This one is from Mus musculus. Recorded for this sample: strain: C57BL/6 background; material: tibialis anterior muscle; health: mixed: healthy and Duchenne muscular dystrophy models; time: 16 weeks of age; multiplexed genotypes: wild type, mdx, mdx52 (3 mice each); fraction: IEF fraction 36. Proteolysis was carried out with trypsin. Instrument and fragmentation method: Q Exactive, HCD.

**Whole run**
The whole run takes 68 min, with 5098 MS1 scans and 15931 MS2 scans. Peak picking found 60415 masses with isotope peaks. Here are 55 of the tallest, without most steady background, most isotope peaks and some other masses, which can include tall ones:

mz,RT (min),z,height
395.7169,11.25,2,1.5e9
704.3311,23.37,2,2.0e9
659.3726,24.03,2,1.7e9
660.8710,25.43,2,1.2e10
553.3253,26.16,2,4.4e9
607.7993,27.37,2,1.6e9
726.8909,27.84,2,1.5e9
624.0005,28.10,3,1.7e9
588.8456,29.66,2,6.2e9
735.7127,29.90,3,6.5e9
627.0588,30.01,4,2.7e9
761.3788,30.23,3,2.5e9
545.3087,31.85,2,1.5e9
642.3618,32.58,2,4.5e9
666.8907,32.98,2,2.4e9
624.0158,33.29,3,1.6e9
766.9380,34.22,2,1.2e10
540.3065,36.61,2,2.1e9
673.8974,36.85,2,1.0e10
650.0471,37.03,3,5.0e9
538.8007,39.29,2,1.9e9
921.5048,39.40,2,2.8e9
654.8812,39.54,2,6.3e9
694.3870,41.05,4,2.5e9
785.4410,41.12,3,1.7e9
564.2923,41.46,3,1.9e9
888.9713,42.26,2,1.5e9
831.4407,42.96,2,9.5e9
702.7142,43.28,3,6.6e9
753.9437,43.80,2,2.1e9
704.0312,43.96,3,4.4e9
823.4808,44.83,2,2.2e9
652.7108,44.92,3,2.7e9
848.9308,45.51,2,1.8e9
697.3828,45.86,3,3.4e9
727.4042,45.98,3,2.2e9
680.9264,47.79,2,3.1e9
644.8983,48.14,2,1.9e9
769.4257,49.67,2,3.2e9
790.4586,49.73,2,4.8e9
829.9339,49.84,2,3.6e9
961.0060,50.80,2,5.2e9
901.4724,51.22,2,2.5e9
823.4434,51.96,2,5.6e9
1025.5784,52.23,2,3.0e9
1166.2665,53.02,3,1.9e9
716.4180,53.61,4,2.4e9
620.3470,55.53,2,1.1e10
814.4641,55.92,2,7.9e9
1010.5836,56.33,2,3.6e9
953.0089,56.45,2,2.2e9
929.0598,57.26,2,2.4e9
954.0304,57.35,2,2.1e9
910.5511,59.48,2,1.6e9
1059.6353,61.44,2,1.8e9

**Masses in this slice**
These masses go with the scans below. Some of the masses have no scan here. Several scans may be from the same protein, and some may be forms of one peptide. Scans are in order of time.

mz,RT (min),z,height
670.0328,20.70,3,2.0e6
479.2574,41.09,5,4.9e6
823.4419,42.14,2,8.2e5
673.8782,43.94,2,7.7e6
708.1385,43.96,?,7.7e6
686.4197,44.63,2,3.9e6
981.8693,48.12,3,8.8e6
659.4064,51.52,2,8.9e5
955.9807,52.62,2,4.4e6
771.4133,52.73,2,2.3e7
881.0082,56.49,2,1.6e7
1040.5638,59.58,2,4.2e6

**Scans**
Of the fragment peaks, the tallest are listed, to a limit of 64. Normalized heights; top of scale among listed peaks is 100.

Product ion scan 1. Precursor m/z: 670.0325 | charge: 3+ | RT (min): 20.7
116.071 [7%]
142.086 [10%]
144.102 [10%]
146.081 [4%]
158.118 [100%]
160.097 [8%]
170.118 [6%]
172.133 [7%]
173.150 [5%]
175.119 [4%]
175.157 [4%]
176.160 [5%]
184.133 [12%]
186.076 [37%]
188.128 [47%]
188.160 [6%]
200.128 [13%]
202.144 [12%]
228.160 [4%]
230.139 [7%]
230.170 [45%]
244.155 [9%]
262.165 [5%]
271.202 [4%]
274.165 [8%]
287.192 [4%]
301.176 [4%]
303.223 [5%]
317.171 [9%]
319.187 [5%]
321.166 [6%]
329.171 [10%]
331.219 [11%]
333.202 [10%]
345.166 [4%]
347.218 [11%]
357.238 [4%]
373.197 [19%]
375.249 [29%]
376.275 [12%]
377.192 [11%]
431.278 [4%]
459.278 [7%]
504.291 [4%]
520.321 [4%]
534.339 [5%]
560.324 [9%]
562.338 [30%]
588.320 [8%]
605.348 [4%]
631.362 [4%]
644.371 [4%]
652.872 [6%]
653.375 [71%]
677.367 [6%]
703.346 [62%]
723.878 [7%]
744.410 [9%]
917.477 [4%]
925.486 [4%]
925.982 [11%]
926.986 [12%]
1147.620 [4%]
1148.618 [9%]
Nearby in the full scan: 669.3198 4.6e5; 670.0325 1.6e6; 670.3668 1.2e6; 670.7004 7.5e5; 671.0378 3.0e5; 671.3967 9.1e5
Peaks accounted for: 376.28 [y1 +K(+229.16)] | 562.34 [y3 +GE] | 677.37 [y4 +D] | 653.38 [y8++] | 331.22 [b1 +(+229.16)-T] | 459.28 [b2 +Q] | 588.32 [b3 +E] | 703.35 [b4 +D] | 723.88 [b9++] | 244.16 [y2-H2O++] | 644.37 [y8-H2O++] | 303.22 [a1] | 431.28 [a2] | 560.32 [a3] | 744.41 [PSSK(+229.16)D internal] | 230.17 [cleaved tag]
Best hit: (+229.16)-TQEDPSSK(+229.16)DGEK(+229.16) [99%]

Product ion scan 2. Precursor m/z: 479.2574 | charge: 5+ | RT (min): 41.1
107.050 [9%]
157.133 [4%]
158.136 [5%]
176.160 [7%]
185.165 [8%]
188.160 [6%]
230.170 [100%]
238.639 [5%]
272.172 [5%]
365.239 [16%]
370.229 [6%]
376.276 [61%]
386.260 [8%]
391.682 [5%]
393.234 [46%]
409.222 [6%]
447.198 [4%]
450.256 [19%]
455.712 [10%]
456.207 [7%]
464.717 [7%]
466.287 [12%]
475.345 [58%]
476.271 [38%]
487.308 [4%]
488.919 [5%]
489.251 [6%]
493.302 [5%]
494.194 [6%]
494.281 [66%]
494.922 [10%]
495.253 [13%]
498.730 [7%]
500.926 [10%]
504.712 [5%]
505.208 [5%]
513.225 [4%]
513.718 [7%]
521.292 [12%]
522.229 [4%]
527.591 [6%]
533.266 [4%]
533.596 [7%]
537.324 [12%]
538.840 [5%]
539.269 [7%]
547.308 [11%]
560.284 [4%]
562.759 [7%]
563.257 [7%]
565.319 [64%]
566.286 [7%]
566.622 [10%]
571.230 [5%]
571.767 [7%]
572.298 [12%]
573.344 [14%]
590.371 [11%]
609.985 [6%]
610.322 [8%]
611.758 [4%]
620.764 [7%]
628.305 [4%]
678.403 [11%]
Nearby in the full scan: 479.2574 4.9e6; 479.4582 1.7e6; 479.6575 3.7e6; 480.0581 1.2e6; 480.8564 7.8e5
Peaks accounted for: 376.28 [y1 +K(+229.16)] | 475.35 [y2 +V] | 590.37 [y3 +D] | 538.84 [y5++ +K(+229.16)E] | 539.27 [y9+++] | 609.99 [y11+++ +LV] | 393.23 [b1 +(+229.16)-Y] | 494.28 [b2 +T] | 565.32 [b3 +A] | 678.40 [b4 +L] | 573.34 [y3-NH3] | 476.27 [b2-H2O] | 547.31 [b3-H2O] | 365.24 [a1] | 466.29 [a2] | 537.32 [a3] | 487.31 [EK(+229.16) internal] | 494.19 [LVD(+37.95)Q internal] | 230.17 [cleaved tag] | 610.32 [y11+++ 13C]
Best hit: (+229.16)-YTALVDQEEK(+229.16)EDVK(+229.16), carrying a calcium ion in place of two protons (+37.947 Da) at an undetermined site [90%]

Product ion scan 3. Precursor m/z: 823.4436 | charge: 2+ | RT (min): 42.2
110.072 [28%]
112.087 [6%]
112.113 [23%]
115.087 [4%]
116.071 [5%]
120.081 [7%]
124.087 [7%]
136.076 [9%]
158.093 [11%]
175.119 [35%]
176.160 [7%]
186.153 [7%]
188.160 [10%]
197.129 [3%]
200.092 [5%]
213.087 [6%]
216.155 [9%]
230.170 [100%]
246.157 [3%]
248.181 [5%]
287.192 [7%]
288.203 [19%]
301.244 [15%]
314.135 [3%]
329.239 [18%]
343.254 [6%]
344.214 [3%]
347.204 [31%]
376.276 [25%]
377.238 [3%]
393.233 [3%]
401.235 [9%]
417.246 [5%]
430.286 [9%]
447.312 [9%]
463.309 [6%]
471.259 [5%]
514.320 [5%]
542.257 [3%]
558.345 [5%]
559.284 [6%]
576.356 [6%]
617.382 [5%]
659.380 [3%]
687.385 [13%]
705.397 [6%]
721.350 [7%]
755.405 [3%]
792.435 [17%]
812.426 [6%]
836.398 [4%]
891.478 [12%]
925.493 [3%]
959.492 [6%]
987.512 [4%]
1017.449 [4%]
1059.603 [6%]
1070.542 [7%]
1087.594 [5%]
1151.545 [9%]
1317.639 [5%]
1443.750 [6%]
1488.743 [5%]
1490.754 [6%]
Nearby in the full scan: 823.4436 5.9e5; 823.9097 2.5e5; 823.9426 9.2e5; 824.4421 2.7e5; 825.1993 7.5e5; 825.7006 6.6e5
Peaks accounted for: 175.12 [y1 +R] | 246.16 [y2 +A] | 347.20 [y3 +T] | 559.28 [y5 +PD] | 755.41 [y7 +PV] | 812.43 [y8 +G] | 959.49 [y9 +F] | 1317.64 [y12 +TQE] | 329.24 [b1 +(+229.16)-V] | 430.29 [b2 +T] | 558.35 [b3 +Q] | 687.39 [b4 +E] | 891.48 [b6 +FG] | 1087.59 [b8 +PV] | 158.09 [y1-NH3] | 542.26 [y5-NH3] | 301.24 [a1] | 1059.60 [a8] | 314.14 [PDT internal] | 112.09 [R-NH3 immonium] | 120.08 [F immonium] | 230.17 [cleaved tag]
Best hit: (+229.16)-VTQEFGPVPDTAR [99%]

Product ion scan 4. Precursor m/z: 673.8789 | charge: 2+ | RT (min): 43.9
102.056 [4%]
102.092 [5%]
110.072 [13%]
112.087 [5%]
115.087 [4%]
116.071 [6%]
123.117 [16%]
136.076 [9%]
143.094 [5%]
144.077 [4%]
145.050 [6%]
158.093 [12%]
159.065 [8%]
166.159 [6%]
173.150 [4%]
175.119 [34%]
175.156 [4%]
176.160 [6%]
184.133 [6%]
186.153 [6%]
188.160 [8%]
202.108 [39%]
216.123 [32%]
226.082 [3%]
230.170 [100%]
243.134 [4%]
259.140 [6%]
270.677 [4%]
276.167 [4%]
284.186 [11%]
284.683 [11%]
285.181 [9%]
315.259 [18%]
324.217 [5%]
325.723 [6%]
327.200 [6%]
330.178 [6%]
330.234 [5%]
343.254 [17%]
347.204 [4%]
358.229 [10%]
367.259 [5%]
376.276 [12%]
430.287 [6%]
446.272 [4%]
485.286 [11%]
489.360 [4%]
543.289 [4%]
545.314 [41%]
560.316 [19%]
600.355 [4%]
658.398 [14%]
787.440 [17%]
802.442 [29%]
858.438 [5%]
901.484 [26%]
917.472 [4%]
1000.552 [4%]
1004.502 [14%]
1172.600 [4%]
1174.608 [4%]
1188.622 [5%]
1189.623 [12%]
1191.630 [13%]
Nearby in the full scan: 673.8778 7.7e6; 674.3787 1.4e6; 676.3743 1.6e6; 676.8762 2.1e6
Peaks accounted for: 175.12 [y1 +R] | 276.17 [y2 +T] | 347.20 [y3 +A] | 446.27 [y4 +V] | 560.32 [y5 +N] | 802.44 [y7 +LE] | 917.47 [y8 +D] | 1004.50 [y9 +S] | 343.25 [b1 +(+229.16)-I] | 430.29 [b2 +S] | 545.31 [b3 +D] | 658.40 [b4 +L] | 787.44 [b5 +E] | 901.48 [b6 +N] | 1000.55 [b7 +V] | 158.09 [y1-NH3] | 259.14 [y2-NH3] | 330.18 [y3-NH3] | 543.29 [y5-NH3] | 315.26 [a1] | 102.06 [E immonium] | 112.09 [R-NH3 immonium] | 230.17 [cleaved tag]
Best hit: (+229.16)-ISDLENVATR [99%]

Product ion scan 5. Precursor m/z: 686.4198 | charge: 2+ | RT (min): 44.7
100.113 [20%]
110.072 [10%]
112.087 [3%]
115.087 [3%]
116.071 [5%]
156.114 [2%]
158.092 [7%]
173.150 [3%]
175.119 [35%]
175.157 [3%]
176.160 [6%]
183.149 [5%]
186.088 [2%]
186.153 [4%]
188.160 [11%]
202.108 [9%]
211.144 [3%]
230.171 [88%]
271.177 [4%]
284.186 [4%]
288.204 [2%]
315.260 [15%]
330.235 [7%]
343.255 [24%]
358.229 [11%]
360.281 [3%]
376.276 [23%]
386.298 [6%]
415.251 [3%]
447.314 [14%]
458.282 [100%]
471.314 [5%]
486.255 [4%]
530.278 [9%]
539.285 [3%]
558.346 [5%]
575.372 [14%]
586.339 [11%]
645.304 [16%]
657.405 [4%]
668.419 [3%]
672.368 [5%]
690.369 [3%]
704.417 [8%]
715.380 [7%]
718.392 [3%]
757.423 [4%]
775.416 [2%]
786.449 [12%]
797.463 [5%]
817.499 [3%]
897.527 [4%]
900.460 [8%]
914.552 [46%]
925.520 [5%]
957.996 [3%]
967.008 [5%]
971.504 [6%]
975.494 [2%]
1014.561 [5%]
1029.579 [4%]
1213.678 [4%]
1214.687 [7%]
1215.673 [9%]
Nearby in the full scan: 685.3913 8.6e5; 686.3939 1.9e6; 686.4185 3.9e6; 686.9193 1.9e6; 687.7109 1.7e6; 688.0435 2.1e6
Peaks accounted for: 376.28 [y1 +K(+229.16)] | 447.31 [y2 +A] | 575.37 [y3 +Q] | 704.42 [y4 +E] | 817.50 [y5 +L] | 914.55 [y6 +P] | 1029.58 [y7 +D] | 343.26 [b1 +(+229.16)-L] | 458.28 [b2 +D] | 668.42 [b4 +PL] | 797.46 [b5 +E] | 925.52 [b6 +Q] | 558.35 [y3-NH3] | 897.53 [y6-NH3] | 315.26 [a1] | 183.15 [PL-CO internal] | 211.14 [PL internal] | 539.29 [PLEQA internal] | 230.17 [cleaved tag]
Best hit: (+229.16)-LDPLEQAK(+229.16) [99%]

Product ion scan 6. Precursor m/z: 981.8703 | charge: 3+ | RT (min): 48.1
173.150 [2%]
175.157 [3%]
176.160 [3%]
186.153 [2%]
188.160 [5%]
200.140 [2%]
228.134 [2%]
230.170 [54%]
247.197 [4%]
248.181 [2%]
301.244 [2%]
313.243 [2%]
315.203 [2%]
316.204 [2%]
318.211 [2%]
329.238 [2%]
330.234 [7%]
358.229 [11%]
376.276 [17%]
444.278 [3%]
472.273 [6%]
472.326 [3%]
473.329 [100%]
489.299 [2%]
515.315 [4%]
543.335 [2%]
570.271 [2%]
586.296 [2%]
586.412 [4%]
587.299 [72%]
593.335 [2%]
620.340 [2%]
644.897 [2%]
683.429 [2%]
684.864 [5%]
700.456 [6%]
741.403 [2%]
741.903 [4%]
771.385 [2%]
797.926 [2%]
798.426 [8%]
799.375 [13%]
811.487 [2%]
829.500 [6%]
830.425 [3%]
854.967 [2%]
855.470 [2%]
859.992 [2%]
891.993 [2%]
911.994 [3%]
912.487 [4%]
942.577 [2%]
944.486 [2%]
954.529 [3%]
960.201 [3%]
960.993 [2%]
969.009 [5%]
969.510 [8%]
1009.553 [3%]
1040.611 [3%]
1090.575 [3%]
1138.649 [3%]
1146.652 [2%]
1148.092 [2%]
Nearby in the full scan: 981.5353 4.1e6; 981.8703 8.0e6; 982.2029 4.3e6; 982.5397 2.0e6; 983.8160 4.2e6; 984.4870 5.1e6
Peaks accounted for: 376.28 [y1 +K(+229.16)] | 473.33 [y2 +P] | 586.41 [y3 +I] | 700.46 [y4 +N] | 829.50 [y5 +E] | 942.58 [y6 +I] | 358.23 [b1 +(+229.16)-Q] | 472.27 [b2 +N] | 587.30 [b3 +D] | 799.38 [b5 +PD] | 830.43 [b10++] | 683.43 [y4-NH3] | 811.49 [y5-H2O] | 570.27 [b3-NH3] | 330.23 [a1] | 444.28 [a2] | 771.39 [a5] | 960.20 [parent-CH4SO+++] | 200.14 [LN-CO internal] | 228.13 [LN internal] | 230.17 [cleaved tag]
Best hit: (+229.16)-QNDPDM(+15.99)K(+229.16)ELNLNNIENIPK(+229.16) selected as M+1 [95%]

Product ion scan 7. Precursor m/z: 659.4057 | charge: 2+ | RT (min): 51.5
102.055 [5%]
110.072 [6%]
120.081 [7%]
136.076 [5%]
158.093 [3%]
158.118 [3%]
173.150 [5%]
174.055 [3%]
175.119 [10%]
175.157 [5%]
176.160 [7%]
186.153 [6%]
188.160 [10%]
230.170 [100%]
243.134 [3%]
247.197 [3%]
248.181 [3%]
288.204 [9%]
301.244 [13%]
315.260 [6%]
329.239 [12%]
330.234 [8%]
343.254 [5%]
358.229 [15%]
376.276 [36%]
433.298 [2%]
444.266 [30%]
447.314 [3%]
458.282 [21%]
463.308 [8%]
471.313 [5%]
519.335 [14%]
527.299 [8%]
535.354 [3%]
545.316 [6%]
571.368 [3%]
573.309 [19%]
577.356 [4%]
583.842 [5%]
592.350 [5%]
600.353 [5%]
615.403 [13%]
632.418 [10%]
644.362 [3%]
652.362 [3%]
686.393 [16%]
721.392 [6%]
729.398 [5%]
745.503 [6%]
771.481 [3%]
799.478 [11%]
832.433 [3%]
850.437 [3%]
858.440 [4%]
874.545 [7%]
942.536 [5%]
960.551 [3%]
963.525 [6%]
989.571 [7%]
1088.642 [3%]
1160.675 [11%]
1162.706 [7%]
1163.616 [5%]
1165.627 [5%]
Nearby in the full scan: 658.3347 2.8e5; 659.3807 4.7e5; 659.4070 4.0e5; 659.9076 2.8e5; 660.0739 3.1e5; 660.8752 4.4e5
Peaks accounted for: 376.28 [y1 +K(+229.16)] | 519.34 [y2 +E(+14.02)] | 632.42 [y3 +L] | 745.50 [y4 +L] | 874.55 [y5 +E] | 989.57 [y6 +D] | 329.24 [b1 +(+229.16)-V] | 444.27 [b2 +D] | 573.31 [b3 +E] | 686.39 [b4 +L] | 799.48 [b5 +L] | 942.54 [b6 +E(+14.02)] | 301.24 [a1] | 545.32 [a3] | 771.48 [a5] | 102.06 [E immonium] | 230.17 [cleaved tag]
Best hit: (+229.16)-VDELLE(+14.02)K(+229.16) [90%]

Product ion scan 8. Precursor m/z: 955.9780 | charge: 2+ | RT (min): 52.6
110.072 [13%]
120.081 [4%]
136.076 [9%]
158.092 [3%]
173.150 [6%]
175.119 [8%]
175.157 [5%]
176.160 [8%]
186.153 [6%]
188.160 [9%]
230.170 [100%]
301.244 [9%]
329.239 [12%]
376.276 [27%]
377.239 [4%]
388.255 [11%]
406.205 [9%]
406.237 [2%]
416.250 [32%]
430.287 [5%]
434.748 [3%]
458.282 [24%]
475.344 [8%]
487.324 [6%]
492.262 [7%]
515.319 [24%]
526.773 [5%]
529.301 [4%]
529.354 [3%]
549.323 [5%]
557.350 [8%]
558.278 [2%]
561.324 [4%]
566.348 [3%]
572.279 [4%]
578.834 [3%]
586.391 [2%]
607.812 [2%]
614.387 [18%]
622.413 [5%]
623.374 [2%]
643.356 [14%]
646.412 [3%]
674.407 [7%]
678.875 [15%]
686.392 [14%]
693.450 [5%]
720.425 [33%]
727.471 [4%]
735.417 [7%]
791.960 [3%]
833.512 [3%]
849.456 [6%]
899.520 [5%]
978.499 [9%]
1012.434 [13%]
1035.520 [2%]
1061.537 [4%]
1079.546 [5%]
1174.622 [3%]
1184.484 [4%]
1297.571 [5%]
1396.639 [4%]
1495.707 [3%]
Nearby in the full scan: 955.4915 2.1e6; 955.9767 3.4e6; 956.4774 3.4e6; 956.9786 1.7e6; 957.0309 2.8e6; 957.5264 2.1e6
Peaks accounted for: 175.12 [y1 +R] | 406.21 [y4 +GSS] | 1012.43 [y9] | 1184.48 [y11 +GD] | 1297.57 [y12 +I] | 1396.64 [y13 +V] | 1495.71 [y14 +V] | 416.25 [b1 +(+229.16)-W] | 515.32 [b2 +V] | 614.39 [b3 +V] | 727.47 [b4 +I] | 899.52 [b6 +GD] | 158.09 [y1-NH3] | 388.26 [a1] | 487.32 [a2] | 586.39 [a3] | 136.08 [Y immonium] | 230.17 [cleaved tag]
Best hit: (+229.16)-WVVIGDENYGE(+14.02)GSSR [45%] / (+229.16)-WVVIGDE(+14.02)NYGEGSSR [40%]
Localization is not certain.

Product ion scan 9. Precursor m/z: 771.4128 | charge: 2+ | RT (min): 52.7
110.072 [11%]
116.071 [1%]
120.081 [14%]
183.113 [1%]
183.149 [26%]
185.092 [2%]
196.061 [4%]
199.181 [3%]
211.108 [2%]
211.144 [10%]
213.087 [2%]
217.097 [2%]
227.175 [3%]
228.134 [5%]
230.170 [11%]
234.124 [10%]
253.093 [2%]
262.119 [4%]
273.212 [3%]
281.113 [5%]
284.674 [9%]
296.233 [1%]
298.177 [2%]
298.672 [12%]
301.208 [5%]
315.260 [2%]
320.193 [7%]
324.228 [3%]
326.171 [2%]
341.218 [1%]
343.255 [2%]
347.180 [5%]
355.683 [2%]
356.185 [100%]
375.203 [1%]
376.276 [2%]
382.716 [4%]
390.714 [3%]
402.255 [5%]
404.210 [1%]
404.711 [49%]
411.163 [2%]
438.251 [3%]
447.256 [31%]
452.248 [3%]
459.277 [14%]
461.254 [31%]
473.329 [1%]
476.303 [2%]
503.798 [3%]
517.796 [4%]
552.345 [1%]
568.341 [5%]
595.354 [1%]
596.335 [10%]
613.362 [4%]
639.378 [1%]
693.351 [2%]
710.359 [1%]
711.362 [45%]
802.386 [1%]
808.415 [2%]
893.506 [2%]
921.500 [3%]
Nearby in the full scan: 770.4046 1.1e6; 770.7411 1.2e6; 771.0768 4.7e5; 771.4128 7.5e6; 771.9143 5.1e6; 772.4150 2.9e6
Peaks accounted for: 281.11 [y2 +FD] | 301.21 [b1 +(+229.16)-A] | 402.26 [b2 +T] | 459.28 [b3 +G] | 596.34 [b4 +H] | 711.36 [b5 +D] | 808.42 [b6 +P] | 404.71 [b6++] | 921.50 [b7 +I] | 461.25 [b7++] | 517.80 [b8++ +I] | 693.35 [b5-H2O] | 452.25 [b7-H2O++] | 273.21 [a1] | 568.34 [a4] | 893.51 [a7] | 324.23 [PII internal] | 326.17 [DPI internal] | 341.22 [ILN internal] | 375.20 [LNF internal] | 411.16 [TGHD internal] | 110.07 [H immonium] | 120.08 [F immonium] | 230.17 [cleaved tag]
Best hit: (+229.16)-ATGHDPIILNFD [99%]

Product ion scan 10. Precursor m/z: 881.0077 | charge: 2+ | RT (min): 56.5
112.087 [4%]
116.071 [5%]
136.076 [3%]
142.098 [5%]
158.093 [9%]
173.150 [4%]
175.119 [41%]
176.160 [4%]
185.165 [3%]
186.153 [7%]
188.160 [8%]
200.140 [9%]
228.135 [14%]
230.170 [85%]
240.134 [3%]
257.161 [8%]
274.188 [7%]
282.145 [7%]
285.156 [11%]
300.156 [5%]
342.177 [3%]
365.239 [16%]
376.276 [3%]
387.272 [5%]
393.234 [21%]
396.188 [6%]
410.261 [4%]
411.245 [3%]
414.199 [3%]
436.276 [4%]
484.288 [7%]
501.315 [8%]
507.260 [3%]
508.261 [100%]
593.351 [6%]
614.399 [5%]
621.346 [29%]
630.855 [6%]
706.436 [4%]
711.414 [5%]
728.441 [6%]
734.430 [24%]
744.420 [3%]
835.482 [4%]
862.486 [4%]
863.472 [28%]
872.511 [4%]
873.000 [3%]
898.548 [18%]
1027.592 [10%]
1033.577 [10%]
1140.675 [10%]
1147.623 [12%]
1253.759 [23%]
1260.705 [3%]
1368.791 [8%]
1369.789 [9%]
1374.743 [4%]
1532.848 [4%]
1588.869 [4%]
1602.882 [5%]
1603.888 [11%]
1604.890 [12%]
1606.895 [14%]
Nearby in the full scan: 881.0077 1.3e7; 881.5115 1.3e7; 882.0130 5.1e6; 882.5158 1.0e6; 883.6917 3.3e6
Peaks accounted for: 175.12 [y1 +R] | 274.19 [y2 +V] | 387.27 [y3 +I] | 501.32 [y4 +N] | 614.40 [y5 +I] | 728.44 [y6 +N] | 898.55 [y7 +K(+42.01)] | 1027.59 [y8 +E] | 1140.68 [y9 +L] | 1253.76 [y10 +L] | 1368.79 [y11 +D] | 393.23 [b1 +(+229.16)-Y] | 508.26 [b2 +D] | 621.35 [b3 +L] | 734.43 [b4 +L] | 863.47 [b5 +E] | 1033.58 [b6 +K(+42.01)] | 1147.62 [b7 +N] | 1260.71 [b8 +I] | 630.86 [b8++] | 1374.74 [b9 +N] | 744.42 [b10++ +I] | 158.09 [y1-NH3] | 257.16 [y2-NH3] | 484.29 [y4-NH3] | 711.41 [y6-NH3] | 365.24 [a1] | 593.35 [a3] | 706.44 [a4] | 835.48 [a5] | 200.14 [NI-CO internal] | 228.14 [NI internal] | 282.15 [EK(+42.01)-H2O internal] | 285.16 [K(+42.01)N internal] | 300.16 [EK(+42.01) internal] | 342.18 [NIN internal] | 396.19 [EK(+42.01)N-H2O internal] | 414.20 [EK(+42.01)N internal] | 112.09 [R-NH3 immonium] | 136.08 [Y immonium] | 230.17 [cleaved tag] | 1369.79 [y11 13C]
Best hit: (+229.16)-YDLLEK(+42.01)NINIVR [90%]

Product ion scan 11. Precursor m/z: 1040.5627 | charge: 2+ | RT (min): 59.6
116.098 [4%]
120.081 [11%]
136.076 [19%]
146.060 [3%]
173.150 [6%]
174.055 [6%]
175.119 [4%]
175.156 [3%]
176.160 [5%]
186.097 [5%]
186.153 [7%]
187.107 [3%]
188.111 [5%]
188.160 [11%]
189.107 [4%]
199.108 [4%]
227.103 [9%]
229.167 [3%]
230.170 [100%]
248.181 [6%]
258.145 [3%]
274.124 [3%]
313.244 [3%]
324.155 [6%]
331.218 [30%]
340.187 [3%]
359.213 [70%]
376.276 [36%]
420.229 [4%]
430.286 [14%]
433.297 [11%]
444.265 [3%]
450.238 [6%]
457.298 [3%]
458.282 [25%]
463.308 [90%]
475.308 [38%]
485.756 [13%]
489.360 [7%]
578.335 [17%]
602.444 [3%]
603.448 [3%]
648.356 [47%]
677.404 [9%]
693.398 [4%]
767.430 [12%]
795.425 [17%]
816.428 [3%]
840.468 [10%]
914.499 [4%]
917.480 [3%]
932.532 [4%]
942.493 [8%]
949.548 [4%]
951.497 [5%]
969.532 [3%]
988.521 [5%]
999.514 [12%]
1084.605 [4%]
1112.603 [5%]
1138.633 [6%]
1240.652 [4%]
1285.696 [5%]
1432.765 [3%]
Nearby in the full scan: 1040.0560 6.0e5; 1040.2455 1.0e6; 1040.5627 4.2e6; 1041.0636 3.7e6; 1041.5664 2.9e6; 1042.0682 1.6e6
Peaks accounted for: 376.28 [y1 +K(+229.16)] | 463.31 [y2 +S] | 578.34 [y3 +D] | 677.40 [y4 +V] | 840.47 [y5 +Y] | 1138.63 [y8 +GLQ] | 1285.70 [y9 +F] | 1432.77 [y10 +F] | 359.21 [b1 +(+229.16)-E] | 458.28 [b2 +V] | 648.36 [b3 +W(+3.99)] | 795.43 [b4 +F] | 942.49 [b5 +F] | 999.51 [b6 +G] | 1112.60 [b7 +L] | 1240.65 [b8 +Q] | 951.50 [y6-NH3] | 331.22 [a1] | 430.29 [a2] | 767.43 [a4] | 914.50 [a5] | 1084.61 [a7] | 120.08 [F immonium] | 136.08 [Y immonium] | 230.17 [cleaved tag]
Best hit: (+229.16)-EVW(+3.99)FFGLQYVDSK(+229.16) [90%]

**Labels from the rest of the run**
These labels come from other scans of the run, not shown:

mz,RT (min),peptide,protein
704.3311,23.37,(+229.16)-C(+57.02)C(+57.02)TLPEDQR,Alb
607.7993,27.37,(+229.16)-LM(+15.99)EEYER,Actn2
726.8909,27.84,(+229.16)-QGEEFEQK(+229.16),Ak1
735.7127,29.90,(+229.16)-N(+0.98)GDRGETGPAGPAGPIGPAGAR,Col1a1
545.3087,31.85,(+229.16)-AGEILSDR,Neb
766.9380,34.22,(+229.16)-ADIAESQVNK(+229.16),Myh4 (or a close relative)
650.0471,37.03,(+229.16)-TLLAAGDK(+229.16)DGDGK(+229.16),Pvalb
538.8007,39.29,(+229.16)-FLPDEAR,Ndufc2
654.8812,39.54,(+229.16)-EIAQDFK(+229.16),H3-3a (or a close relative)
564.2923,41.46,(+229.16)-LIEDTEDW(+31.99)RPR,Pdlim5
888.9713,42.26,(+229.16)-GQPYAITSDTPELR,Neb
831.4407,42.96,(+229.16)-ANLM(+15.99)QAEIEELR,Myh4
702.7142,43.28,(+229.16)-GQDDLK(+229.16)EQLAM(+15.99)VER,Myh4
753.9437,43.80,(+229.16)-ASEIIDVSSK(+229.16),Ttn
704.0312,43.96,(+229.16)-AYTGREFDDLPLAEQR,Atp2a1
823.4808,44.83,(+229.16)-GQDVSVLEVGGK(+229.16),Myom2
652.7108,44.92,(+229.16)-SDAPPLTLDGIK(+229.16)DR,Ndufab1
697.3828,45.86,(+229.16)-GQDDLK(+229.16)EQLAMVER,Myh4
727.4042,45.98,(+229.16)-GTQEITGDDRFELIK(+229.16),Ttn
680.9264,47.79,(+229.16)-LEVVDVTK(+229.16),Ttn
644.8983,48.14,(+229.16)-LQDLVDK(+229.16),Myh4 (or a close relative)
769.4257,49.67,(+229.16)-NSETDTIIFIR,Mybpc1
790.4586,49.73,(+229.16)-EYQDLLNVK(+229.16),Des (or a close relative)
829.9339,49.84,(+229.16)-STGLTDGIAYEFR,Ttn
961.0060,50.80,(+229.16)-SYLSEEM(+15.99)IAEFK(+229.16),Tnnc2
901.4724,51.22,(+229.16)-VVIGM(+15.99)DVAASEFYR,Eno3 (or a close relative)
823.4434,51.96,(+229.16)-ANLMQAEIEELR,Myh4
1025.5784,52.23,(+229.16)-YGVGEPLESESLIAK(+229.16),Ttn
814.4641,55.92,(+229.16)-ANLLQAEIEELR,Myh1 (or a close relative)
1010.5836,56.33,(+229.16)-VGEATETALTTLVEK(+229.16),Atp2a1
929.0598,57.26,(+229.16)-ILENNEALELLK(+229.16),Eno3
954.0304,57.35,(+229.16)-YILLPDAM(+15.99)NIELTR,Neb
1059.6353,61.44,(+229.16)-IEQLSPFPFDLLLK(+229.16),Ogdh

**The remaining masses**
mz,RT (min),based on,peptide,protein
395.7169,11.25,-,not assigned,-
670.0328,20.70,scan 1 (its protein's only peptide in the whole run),(+229.16)-TQEDPSSK(+229.16)DGEK(+229.16),Slc35c1 (rests on one peptide)
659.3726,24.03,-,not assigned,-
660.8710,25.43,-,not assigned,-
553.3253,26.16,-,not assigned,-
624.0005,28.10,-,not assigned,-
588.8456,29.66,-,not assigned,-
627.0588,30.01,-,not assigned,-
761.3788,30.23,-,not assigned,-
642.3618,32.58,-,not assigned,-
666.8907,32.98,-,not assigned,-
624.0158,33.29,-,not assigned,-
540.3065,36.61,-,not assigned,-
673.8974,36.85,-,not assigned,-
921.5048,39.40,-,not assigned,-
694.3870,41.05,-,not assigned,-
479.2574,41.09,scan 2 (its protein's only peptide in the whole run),"(+229.16)-YTALVDQEEK(+229.16)EDVK(+229.16), carrying a calcium ion in place of two protons (+37.947 Da) at an undetermined site",Atp5pd (rests on one peptide)
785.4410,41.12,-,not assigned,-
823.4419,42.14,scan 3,(+229.16)-VTQEFGPVPDTAR,Aco2
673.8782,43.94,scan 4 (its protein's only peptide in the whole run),(+229.16)-ISDLENVATR,Spta1 (rests on one peptide)
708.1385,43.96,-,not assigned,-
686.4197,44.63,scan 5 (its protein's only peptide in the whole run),(+229.16)-LDPLEQAK(+229.16),C1d (rests on one peptide)
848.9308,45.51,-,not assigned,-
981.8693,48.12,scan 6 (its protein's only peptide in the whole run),(+229.16)-QNDPDM(+15.99)K(+229.16)ELNLNNIENIPK(+229.16) selected as M+1,Lmod3 (rests on one peptide)
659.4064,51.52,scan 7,(+229.16)-VDELLE(+14.02)K(+229.16),Nt5c3a
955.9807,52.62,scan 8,(+229.16)-WVVIGDENYGE(+14.02)GSSR (site uncertain),Aco2
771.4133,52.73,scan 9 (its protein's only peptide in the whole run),(+229.16)-ATGHDPIILNFD,Prorsd1 (rests on one peptide)
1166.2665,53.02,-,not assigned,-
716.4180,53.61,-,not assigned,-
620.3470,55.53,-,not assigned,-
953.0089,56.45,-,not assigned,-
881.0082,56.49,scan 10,(+229.16)-YDLLEK(+42.01)NINIVR,Aco2
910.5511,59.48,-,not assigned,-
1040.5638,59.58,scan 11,(+229.16)-EVW(+3.99)FFGLQYVDSK(+229.16),Rdx

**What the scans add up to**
- Scans 3, 8 and 10: 3 peptides of Aconitate hydratase, mitochondrial (Aco2, Q99KI0). These scans cover residues 45-56, 636-648 and 657-671 of its 780 residues.